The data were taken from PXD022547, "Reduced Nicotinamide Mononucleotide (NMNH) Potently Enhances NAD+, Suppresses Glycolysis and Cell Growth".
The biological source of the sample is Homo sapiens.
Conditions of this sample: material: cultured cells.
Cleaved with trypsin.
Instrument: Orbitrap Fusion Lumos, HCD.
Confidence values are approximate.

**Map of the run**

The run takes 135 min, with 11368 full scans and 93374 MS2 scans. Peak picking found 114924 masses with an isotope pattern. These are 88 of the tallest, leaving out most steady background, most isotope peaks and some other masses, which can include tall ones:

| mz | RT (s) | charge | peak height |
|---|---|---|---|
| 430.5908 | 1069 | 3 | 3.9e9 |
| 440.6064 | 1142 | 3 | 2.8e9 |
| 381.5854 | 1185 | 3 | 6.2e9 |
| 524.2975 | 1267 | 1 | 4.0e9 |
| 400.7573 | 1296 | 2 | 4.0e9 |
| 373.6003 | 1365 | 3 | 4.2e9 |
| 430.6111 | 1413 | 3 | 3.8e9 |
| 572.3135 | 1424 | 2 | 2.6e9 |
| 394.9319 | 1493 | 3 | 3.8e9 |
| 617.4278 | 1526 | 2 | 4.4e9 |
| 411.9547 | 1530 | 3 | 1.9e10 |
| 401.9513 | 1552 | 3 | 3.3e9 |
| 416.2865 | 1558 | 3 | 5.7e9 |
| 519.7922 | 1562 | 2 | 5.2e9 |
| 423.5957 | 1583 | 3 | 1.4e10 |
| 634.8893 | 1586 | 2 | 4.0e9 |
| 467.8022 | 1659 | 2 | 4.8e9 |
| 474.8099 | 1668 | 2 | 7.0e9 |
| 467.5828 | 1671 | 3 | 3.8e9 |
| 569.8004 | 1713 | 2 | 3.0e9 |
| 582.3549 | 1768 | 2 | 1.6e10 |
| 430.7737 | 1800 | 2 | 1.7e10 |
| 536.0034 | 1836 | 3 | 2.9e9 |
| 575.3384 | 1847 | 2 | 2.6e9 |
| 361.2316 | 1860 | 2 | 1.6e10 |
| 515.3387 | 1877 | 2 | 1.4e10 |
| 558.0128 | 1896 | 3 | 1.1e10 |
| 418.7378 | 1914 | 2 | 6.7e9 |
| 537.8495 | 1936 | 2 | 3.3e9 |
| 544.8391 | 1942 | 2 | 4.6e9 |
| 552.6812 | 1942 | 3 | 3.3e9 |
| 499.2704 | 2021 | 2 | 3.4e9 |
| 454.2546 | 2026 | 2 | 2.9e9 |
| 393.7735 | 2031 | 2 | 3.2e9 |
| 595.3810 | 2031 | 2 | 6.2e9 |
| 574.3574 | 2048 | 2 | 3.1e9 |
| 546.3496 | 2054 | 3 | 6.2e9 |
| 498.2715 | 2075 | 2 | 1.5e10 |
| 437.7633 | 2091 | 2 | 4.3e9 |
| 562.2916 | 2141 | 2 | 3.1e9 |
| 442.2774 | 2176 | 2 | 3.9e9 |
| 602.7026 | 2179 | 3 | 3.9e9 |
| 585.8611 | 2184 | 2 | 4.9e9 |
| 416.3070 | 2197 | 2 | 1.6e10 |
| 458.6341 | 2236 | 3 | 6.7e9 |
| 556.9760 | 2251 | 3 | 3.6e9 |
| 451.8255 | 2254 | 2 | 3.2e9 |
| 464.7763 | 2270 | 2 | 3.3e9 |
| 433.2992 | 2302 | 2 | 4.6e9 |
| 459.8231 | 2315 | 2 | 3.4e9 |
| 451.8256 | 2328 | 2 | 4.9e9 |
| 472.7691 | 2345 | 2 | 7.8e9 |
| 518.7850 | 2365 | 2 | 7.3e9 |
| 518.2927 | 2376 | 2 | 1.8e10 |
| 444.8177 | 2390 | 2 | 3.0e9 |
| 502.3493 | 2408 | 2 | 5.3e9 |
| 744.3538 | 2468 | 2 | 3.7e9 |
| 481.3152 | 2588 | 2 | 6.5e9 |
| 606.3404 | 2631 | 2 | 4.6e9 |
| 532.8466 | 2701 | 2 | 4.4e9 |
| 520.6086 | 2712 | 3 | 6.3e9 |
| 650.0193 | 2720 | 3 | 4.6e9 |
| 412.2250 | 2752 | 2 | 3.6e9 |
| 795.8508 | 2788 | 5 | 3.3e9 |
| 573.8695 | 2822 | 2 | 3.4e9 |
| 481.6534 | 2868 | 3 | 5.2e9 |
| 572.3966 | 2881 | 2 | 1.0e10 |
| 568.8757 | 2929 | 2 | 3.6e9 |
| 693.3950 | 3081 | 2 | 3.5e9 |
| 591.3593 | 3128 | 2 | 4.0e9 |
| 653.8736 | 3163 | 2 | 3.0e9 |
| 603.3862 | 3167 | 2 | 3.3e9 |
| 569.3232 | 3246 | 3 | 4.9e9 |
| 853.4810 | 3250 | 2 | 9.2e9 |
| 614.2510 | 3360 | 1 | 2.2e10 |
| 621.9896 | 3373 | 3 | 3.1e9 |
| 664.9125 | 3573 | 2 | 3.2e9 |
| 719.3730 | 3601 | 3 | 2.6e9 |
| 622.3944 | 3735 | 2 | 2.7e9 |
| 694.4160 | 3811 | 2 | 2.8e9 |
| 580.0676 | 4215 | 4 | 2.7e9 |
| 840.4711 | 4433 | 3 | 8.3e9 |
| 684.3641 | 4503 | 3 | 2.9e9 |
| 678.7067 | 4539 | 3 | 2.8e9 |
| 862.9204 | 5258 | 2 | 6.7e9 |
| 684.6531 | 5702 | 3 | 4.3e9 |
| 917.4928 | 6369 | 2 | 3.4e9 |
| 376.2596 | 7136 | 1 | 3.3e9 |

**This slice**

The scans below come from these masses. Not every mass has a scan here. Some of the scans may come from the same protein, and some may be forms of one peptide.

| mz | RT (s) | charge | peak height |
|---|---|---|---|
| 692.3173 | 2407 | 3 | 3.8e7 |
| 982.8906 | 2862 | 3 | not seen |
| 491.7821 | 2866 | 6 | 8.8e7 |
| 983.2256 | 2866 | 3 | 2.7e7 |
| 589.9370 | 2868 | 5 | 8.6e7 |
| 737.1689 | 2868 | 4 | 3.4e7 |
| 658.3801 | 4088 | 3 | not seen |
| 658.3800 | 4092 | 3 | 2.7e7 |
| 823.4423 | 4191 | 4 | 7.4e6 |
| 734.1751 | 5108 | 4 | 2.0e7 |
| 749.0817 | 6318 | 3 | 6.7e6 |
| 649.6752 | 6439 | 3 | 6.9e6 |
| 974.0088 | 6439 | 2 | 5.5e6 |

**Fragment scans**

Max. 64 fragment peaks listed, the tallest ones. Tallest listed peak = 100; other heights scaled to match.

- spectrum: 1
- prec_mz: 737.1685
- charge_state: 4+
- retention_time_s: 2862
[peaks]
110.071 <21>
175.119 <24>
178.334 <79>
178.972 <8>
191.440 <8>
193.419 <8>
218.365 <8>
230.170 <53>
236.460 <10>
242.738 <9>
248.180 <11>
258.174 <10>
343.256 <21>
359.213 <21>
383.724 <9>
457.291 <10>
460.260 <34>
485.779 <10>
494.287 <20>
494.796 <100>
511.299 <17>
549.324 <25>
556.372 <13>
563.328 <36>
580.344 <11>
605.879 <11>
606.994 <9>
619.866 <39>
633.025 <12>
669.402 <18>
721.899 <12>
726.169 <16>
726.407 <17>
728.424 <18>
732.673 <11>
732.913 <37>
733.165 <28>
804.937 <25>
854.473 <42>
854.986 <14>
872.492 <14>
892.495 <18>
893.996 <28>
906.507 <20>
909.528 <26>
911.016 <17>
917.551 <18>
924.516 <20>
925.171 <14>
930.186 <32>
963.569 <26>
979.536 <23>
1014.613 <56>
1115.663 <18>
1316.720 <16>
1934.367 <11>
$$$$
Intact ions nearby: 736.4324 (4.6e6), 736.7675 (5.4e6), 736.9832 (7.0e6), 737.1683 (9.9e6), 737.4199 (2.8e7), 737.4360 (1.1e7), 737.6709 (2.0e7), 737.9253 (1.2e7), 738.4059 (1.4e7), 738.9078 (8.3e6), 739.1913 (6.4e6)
Possible peptides:
#1 (+229.16)-TANK(+229.16)DHLVTAYNHLFETK(+229.16)R, probability 90%
Source protein: Peptidyl-prolyl cis-trans isomerase FKBP3 (FKBP3, Q00688)
Identified fragments:
ion	m/z
y1	175.119
y5	909.528
y7^2	580.344
y11^2	804.937
y12^2	854.473
y13^2	911.016
y14^2	979.536
y18^3	872.492
b5^2	494.796
b6^2	563.328
b7^2	619.866
b8^2	669.402
b12^2	893.996
b18^3	924.516
y2-NH3^2	258.174
y5-NH3	892.495
precursor-H2O^4	732.673
precursor-NH3^4	732.913
imm(H)	110.071
intact tag	230.170
precursor-NH3^4 iso1	733.165
Looks chimeric with: (+229.16)-ETPPPLVPPAAR [z=2] - b2 460.260, y5 511.299, y9 917.551, b7 963.569, y10 1014.613, y11 1115.663

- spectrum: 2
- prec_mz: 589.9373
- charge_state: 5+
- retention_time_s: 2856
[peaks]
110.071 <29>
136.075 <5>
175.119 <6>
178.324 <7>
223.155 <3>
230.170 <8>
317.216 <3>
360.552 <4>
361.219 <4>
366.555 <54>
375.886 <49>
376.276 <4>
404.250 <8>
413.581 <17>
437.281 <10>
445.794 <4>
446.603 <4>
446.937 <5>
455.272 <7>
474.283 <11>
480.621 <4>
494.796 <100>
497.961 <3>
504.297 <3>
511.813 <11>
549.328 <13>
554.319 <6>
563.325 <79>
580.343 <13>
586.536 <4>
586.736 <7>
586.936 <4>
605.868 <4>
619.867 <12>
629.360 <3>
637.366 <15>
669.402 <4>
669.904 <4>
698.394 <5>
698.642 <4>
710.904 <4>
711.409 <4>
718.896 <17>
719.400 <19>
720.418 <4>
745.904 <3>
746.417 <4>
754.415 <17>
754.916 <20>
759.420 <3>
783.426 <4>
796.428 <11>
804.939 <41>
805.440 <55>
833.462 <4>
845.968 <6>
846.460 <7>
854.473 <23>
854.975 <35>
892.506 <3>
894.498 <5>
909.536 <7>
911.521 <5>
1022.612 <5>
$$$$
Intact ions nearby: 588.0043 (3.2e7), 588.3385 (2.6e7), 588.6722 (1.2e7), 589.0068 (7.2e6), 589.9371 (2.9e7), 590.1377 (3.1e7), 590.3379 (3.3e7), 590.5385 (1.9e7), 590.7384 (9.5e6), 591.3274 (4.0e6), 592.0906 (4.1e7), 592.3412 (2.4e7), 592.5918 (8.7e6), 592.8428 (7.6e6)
The same neutral mass as scan 1, in a different charge state and at about the same time. Recurring here: that scan's b6^2, b7^2, b8^2, y1, y5, y7^2, y11^2 and y12^2.
Possible peptides:
#1 (+229.16)-TANK(+229.16)DHLVTAYNHLFETK(+229.16)R, probability 99%
Source protein: Peptidyl-prolyl cis-trans isomerase FKBP3 (FKBP3, Q00688)
Identified fragments:
ion	m/z
y1	175.119
y3^2	317.216
y5	909.536
y5^2	455.272
y6	1022.612
y6^2	511.813
y7^2	580.343
y8^2	637.366
y9^2	718.896
y10^2	754.415
y11^2	804.939
y12^2	854.473
b4^2	437.281
b5^2	494.796
b6^2	563.325
b6^3	375.886
b7^2	619.867
b7^3	413.581
b8^2	669.402
b8^3	446.603
b17^3	805.440
y5-NH3	892.506
y10-NH3^2	745.904
y11-NH3^2	796.428
y12-NH3^2	845.968
b6-H2O^2	554.319
b9-NH3^2	711.409
precursor-NH3^5	586.536
imm(H)	110.071
imm(Y)	136.075
intact tag	230.170
b8^3 iso1	446.937
precursor-NH3^5 iso1	586.736
precursor-NH3^5 iso2	586.936
b8^2 iso1	669.904
y9^2 iso1	719.400
y10^2 iso1	754.916
y12^2 iso1	854.975

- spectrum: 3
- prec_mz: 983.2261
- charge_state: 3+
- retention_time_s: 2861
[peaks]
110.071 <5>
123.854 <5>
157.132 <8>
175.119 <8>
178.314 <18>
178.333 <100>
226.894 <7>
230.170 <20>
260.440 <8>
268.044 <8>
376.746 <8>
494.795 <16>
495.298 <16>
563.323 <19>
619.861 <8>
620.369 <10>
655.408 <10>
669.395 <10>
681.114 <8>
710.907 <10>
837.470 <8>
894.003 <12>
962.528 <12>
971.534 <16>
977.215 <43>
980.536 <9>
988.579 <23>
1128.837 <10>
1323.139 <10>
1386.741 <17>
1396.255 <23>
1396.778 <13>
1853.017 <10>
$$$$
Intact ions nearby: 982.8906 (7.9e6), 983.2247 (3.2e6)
Possible peptides:
#1 (+229.16)-TANK(+229.16)DHLVTAYNHLFETK(+229.16)R with an M+2 precursor, probability 90%
Source protein: Peptidyl-prolyl cis-trans isomerase FKBP3 (FKBP3, Q00688)
Identified fragments:
ion	m/z
y1	175.119
b5	988.579
b5^2	494.795
b6^2	563.323
b7^2	619.861
b8^2	669.395
b12^2	894.003
b13^2	962.528
b9-H2O^2	710.907
imm(H)	110.071
intact tag	230.170
b5^2 iso1	495.298

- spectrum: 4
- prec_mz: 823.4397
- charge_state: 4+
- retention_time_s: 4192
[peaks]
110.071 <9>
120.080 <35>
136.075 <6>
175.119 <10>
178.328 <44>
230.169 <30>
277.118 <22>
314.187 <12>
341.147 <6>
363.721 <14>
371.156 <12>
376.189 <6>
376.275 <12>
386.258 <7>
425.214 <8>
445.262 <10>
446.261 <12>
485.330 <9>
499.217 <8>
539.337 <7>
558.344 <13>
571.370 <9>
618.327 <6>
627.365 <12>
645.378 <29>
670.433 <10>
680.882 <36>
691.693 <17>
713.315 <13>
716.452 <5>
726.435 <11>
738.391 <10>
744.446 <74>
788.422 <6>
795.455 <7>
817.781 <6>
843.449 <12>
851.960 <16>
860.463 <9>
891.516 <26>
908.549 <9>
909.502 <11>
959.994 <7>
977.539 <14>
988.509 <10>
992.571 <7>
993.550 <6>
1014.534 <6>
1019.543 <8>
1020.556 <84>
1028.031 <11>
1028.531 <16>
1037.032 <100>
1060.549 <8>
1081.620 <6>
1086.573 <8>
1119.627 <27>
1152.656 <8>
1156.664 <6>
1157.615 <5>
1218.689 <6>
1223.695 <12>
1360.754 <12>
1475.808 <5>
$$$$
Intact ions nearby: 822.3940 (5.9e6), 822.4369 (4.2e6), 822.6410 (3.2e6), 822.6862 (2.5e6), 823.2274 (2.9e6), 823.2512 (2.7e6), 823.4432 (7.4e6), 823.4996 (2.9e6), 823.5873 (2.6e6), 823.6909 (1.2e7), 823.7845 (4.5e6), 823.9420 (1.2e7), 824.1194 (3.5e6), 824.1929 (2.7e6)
Possible peptides:
#1 (+229.16)-SQLSVFEVVPGTDQVDHAAAVK(+229.16)EYSR, probability 99%
Source protein: Germinal-center associated nuclear protein (MCM3AP, O60318)
Identified fragments:
ion	m/z
y1	175.119
y3	425.214
y7	1081.620
y8	1152.656
y9	1223.695
y10	1360.754
y10^2	680.882
y11^2	738.391
y13^2	851.960
y15^2	959.994
y16^2	988.509
y17^2	1037.032
y17^3	691.693
y18^2	1086.573
b2	445.262
b3	558.344
b4	645.378
b5	744.446
b6	891.516
b7	1020.556
b8	1119.627
b9	1218.689
y6-H2O	992.571
y6-NH3	993.550
y13-NH3^2	843.449
y17-H2O^2	1028.031
y17-NH3^2	1028.531
b4-H2O	627.365
b5-H2O	726.435
a5	716.452
internal-FE	277.118
internal-PGTD	371.156
internal-VFE	376.189
internal-PGTDQ	499.217
imm(H)	110.071
imm(F)	120.080
imm(Y)	136.075
intact tag	230.169

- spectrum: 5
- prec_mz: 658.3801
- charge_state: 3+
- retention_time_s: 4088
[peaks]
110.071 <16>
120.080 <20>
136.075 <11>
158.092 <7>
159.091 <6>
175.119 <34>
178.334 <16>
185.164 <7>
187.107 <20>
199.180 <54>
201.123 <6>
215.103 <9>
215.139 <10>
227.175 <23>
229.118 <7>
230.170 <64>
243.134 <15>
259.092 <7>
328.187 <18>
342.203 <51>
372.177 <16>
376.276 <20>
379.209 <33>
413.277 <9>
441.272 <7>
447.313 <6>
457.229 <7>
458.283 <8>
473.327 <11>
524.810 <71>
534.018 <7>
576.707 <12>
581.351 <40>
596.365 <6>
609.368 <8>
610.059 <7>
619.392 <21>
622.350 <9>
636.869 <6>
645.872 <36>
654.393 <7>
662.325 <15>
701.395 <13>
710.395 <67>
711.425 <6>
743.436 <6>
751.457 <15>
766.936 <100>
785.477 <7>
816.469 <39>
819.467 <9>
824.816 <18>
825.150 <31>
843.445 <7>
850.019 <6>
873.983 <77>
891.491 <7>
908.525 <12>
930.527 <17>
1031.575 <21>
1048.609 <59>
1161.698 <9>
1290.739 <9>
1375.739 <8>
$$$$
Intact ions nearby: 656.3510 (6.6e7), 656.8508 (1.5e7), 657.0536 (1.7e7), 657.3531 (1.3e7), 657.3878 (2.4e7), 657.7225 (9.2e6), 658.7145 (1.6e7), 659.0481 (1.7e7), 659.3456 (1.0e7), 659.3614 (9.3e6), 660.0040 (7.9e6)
Possible peptides:
#1 ILDVLEEIPK(+229.16)NAAYR, probability 99%
Source protein: NADH dehydrogenase [ubiquinone] 1 alpha subcomplex subunit 5 (NDUFA5, Q16718)
Identified fragments:
ion	m/z
y1	175.119
y7	1048.609
y7^2	524.810
y8	1161.698
y8^2	581.351
y9	1290.739
y9^2	645.872
y10^2	710.395
y11^2	766.936
y12^2	816.469
y13^2	873.983
y14^2	930.527
b2	227.175
b3	342.203
b4	441.272
y1-NH3	158.092
y9-H2O^2	636.869
y10-H2O^2	701.395
b14-NH3^2	891.491
a2	199.180
a4	413.277
internal-DV-CO	187.107
internal-LD-CO	201.123
internal-DV	215.103
internal-LE-CO	215.139
internal-LD	229.118
internal-LE	243.134
internal-EE	259.092
internal-LDV	328.187
internal-LEE	372.177
internal-DVLE	457.229
imm(Y)	136.075
intact tag	230.170

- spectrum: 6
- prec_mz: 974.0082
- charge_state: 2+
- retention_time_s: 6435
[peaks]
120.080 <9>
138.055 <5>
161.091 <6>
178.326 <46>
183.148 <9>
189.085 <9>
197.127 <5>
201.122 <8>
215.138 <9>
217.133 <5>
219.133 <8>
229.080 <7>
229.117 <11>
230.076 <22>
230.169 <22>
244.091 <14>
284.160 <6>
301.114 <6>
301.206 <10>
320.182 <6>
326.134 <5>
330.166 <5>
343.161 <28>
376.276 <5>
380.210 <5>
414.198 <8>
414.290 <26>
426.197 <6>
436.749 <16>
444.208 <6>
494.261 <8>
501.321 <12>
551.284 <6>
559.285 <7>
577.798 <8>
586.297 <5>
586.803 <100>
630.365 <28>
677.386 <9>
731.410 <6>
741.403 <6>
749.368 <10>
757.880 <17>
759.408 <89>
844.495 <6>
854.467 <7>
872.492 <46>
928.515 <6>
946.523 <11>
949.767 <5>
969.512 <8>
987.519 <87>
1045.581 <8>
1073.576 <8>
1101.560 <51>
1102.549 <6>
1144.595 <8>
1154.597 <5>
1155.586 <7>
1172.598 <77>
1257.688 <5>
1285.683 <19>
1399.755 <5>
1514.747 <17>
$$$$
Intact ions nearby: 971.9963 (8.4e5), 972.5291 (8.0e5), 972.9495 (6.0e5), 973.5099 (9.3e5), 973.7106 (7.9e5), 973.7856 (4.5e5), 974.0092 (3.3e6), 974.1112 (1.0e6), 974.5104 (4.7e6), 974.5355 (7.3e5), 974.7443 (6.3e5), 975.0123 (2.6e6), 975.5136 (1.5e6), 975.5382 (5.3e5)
Possible peptides:
#1 (+229.16)-AISEELDNALNDITSL, probability 99%
Source protein: Tropomyosin beta chain (TPM2, P07951)
Identified fragments:
ion	m/z
y2	219.133
y3	320.182
b1	301.206
b2	414.290
b3	501.321
b4	630.365
b5	759.408
b6	872.492
b7	987.519
b8	1101.560
b9	1172.598
b10	1285.683
b12	1514.747
y2-H2O	201.122
b5-H2O	741.403
b7-H2O	969.512
b9-H2O	1154.597
a5	731.410
a6	844.495
a10	1257.688
internal-TS-CO	161.091
internal-TS	189.085
internal-IT-H2O	197.127
internal-IT	215.138
internal-LD	229.117
internal-DN	230.076
internal-DNA	301.114
internal-ISE	330.166
internal-LDN	343.161
internal-LDNA	414.198
internal-NDIT	444.208
intact tag	230.169

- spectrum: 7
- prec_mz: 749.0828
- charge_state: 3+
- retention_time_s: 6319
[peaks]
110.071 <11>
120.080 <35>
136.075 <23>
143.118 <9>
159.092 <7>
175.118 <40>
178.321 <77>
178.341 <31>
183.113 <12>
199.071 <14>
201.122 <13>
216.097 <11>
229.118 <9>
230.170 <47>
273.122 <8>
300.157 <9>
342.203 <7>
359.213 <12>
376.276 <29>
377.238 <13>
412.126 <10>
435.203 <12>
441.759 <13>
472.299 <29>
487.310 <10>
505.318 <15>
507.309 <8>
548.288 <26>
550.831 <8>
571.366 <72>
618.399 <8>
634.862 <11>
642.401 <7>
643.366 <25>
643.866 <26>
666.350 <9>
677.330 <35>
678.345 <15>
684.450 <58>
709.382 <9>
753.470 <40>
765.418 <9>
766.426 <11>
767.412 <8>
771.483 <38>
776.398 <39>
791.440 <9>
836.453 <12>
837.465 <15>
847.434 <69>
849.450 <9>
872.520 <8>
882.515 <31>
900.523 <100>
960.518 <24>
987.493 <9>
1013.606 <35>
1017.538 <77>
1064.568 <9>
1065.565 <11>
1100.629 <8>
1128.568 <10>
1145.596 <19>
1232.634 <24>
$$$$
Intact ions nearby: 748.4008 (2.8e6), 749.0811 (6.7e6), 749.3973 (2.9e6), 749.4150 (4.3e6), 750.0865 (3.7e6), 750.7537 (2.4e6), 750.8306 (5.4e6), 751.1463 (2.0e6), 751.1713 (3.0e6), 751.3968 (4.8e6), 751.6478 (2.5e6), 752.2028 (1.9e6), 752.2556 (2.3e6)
Possible peptides:
#1 (+229.16)-ELVLSELSQGLAVELMER, probability 99%
Source protein: Germinal-center associated nuclear protein (MCM3AP, O60318)
Identified fragments:
ion	m/z
y1	175.118
y3	435.203
y4	548.288
y5	677.330
y6	776.398
y7	847.434
y8	960.518
y9	1017.538
y10	1145.596
y11	1232.634
b1	359.213
b2	472.299
b3	571.366
b4	684.450
b5	771.483
b6	900.523
b7	1013.606
b8	1100.629
y10-NH3	1128.568
b5-H2O	753.470
b6-H2O	882.515
internal-LS-H2O	183.113
internal-LS	201.122
internal-SQ	216.097
internal-VE	229.118
internal-SQG	273.122
internal-AVE	300.157
internal-VEL	342.203
intact tag	230.170

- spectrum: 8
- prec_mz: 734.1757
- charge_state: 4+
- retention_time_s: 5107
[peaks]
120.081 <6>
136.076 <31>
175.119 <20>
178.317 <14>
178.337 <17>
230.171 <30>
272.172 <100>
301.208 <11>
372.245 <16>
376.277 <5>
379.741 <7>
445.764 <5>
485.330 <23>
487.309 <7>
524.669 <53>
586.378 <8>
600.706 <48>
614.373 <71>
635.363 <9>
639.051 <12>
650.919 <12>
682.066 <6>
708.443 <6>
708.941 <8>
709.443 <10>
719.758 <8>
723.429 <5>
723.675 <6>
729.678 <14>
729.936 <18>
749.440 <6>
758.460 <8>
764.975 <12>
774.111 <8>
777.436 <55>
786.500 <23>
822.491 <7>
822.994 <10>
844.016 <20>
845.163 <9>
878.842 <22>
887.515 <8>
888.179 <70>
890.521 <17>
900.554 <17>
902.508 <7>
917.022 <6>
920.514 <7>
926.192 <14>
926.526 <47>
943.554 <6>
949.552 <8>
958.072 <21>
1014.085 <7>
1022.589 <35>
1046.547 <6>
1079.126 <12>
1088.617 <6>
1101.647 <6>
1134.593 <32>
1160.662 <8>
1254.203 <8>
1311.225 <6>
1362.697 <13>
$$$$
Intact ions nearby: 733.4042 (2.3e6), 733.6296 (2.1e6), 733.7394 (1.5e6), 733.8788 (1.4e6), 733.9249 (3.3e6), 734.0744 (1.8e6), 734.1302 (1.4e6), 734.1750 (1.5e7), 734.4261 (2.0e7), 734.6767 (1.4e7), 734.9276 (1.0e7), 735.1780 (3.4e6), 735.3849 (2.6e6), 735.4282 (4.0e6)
Possible peptides:
#1 (+229.16)-AALEYLEDIDLK(+229.16)TLEK(+229.16)EPR, probability 99%
Source protein: Peroxiredoxin-like 2A (PRXL2A, Q9BRX8)
Identified fragments:
ion	m/z
y1	175.119
y2	272.172
y4^2	379.741
y5	887.515
y7	1101.647
y9^2	786.500
y9^3	524.669
y10^2	844.016
y11^2	900.554
y11^3	600.706
y12^2	958.072
y12^3	639.051
y13^2	1022.589
y13^3	682.066
y14^2	1079.126
y14^3	719.758
y15^2	1160.662
y15^3	774.111
b1	301.208
b2	372.245
b3	485.330
b4	614.373
b5	777.436
b6	890.521
b8	1134.593
b10	1362.697
b12^2	917.022
b15^2	1088.617
b16^3	845.163
b17^3	888.179
y12-NH3^2	949.552
y13-NH3^2	1014.085
a4	586.378
a5	749.440
precursor-H2O^4	729.678
internal-EK(+229.16)	487.309
imm(Y)	136.076
intact tag	230.171

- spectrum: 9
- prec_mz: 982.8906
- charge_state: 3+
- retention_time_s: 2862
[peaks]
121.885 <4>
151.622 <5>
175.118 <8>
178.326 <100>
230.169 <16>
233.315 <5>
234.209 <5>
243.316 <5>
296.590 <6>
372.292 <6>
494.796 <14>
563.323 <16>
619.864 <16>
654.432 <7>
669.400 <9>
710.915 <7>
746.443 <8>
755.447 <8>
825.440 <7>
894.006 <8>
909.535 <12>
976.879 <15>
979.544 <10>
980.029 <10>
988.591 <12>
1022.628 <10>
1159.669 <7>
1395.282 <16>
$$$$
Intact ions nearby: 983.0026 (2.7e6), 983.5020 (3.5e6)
Possible peptides:
#1 (+229.16)-TANK(+229.16)DHLVTAYNHLFETK(+229.16)R with an M+1 precursor, probability 99%
Source protein: Peptidyl-prolyl cis-trans isomerase FKBP3 (FKBP3, Q00688)
Identified fragments:
ion	m/z
y1	175.118
y5	909.535
y6	1022.628
y7	1159.669
y14^2	979.544
b5	988.591
b5^2	494.796
b6^2	563.323
b7^2	619.864
b8^2	669.400
b10^2	755.447
b12^2	894.006
b9-H2O^2	710.915
b10-H2O^2	746.443
precursor-NH3^3	976.879
intact tag	230.169

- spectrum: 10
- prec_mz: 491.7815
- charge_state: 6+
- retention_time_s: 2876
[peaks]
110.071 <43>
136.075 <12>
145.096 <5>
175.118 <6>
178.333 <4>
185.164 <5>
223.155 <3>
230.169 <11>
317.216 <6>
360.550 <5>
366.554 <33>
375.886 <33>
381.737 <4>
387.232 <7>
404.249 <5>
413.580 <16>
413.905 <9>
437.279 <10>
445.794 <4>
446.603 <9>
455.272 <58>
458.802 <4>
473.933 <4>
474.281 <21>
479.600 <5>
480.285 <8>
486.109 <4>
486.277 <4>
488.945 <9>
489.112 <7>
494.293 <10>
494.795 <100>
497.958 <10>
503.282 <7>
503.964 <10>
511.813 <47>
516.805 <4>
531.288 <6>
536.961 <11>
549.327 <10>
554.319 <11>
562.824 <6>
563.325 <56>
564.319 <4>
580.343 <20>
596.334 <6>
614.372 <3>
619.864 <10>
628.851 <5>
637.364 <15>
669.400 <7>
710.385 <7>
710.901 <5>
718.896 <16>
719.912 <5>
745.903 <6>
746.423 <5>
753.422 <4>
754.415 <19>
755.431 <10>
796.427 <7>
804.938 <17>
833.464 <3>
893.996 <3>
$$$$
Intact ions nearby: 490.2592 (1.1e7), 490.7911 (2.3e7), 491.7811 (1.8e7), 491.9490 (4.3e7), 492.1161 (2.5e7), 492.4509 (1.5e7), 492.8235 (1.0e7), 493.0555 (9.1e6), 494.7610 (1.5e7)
The same neutral mass as scan 1, in a different charge state and at about the same time. The peaks in common include that scan's b5^2, b6^2, b7^2, b8^2, b12^2, y1, y7^2 and y11^2.
Possible peptides:
#1 (+229.16)-TANK(+229.16)DHLVTAYNHLFETK(+229.16)R, probability 99%
Source protein: Peptidyl-prolyl cis-trans isomerase FKBP3 (FKBP3, Q00688)
Identified fragments:
ion	m/z
y1	175.118
y3^2	317.216
y4^2	381.737
y5^2	455.272
y6^2	511.813
y7^2	580.343
y7^3	387.232
y8^2	637.364
y9^2	718.896
y9^3	479.600
y10^2	754.415
y10^3	503.282
y11^2	804.938
y11^3	536.961
b4^2	437.279
b5^2	494.795
b6^2	563.325
b6^3	375.886
b7^2	619.864
b7^3	413.580
b8^2	669.400
b8^3	446.603
b9^3	480.285
b10^3	503.964
b12^2	893.996
b12^3	596.334
y8-NH3^2	628.851
y9-NH3^2	710.385
y10-NH3^2	745.903
y11-NH3^2	796.427
b5-NH3^2	486.277
b6-H2O^2	554.319
precursor-NH3^6	488.945
imm(H)	110.071
imm(Y)	136.075
intact tag	230.169
precursor-NH3^6 iso1	489.112

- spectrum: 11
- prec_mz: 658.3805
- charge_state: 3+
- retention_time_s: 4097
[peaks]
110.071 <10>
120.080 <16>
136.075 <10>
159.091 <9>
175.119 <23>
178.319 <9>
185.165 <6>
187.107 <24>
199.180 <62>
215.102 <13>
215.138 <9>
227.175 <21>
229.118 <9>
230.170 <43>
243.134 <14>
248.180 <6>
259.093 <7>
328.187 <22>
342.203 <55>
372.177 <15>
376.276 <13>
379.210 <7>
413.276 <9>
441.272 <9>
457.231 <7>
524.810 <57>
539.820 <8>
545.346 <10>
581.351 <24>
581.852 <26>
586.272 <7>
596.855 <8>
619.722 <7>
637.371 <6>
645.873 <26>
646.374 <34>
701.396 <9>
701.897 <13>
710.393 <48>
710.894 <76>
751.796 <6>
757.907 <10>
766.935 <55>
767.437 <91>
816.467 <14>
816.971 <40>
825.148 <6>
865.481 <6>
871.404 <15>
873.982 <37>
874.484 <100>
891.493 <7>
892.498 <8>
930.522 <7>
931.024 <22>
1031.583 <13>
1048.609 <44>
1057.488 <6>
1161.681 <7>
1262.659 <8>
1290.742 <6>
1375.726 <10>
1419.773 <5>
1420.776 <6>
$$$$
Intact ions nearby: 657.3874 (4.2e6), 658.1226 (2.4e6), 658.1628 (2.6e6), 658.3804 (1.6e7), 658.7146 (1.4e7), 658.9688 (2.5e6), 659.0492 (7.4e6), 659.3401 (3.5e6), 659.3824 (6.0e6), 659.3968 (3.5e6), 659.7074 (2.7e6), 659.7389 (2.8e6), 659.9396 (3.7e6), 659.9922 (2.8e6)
Same precursor as scan 5 and at about the same time. Shared peaks include scan 5's y8^2, y9, y9^2, y10^2, y11^2, y12^2, y13^2 and y14^2.
Possible peptides:
#1 ILDVLEEIPK(+229.16)NAAYR, probability 99%
Source protein: NADH dehydrogenase [ubiquinone] 1 alpha subcomplex subunit 5 (NDUFA5, Q16718)
Identified fragments:
ion	m/z
y1	175.119
y7	1048.609
y7^2	524.810
y8	1161.681
y8^2	581.351
y9	1290.742
y9^2	645.873
y10	1419.773
y10^2	710.393
y11^2	766.935
y12^2	816.467
y13^2	873.982
y14^2	930.522
b2	227.175
b3	342.203
b4	441.272
y7-NH3	1031.583
b14-NH3^2	891.493
a2	199.180
a4	413.276
internal-DV-CO	187.107
internal-DV	215.102
internal-LE-CO	215.138
internal-LD	229.118
internal-LE	243.134
internal-EE	259.093
internal-LDV	328.187
internal-LEE	372.177
internal-DVLE	457.231
imm(Y)	136.075
intact tag	230.170
y8^2 iso1	581.852
y9^2 iso1	646.374
y10^2 iso1	710.894
y11^2 iso1	767.437
y10 iso1	1420.776

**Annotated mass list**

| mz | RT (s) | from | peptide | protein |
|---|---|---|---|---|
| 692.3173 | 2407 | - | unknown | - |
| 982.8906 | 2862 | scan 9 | (+229.16)-TANK(+229.16)DHLVTAYNHLFETK(+229.16)R with an M+1 precursor | FKBP3 |
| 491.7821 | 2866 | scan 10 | (+229.16)-TANK(+229.16)DHLVTAYNHLFETK(+229.16)R | FKBP3 |
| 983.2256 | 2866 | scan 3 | (+229.16)-TANK(+229.16)DHLVTAYNHLFETK(+229.16)R with an M+2 precursor | FKBP3 |
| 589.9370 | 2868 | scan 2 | (+229.16)-TANK(+229.16)DHLVTAYNHLFETK(+229.16)R | FKBP3 |
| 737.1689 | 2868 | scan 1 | (+229.16)-TANK(+229.16)DHLVTAYNHLFETK(+229.16)R | FKBP3 |
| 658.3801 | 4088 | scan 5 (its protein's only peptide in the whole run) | ILDVLEEIPK(+229.16)NAAYR | NDUFA5 (rests on one peptide) |
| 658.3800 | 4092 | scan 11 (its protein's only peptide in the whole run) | ILDVLEEIPK(+229.16)NAAYR | NDUFA5 (rests on one peptide) |
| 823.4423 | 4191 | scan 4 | (+229.16)-SQLSVFEVVPGTDQVDHAAAVK(+229.16)EYSR | MCM3AP |
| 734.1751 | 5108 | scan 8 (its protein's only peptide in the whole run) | (+229.16)-AALEYLEDIDLK(+229.16)TLEK(+229.16)EPR | PRXL2A (rests on one peptide) |
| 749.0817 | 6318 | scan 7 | (+229.16)-ELVLSELSQGLAVELMER | MCM3AP |
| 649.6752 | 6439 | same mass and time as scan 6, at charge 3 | (+229.16)-AISEELDNALNDITSL | TPM2 |
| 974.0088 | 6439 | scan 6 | (+229.16)-AISEELDNALNDITSL | TPM2 |

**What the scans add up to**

- Scans 4 and 7: 2 peptides of Germinal-center associated nuclear protein (MCM3AP, O60318). These scans cover residues 653-678 and 1162-1179 of its 1980 residues.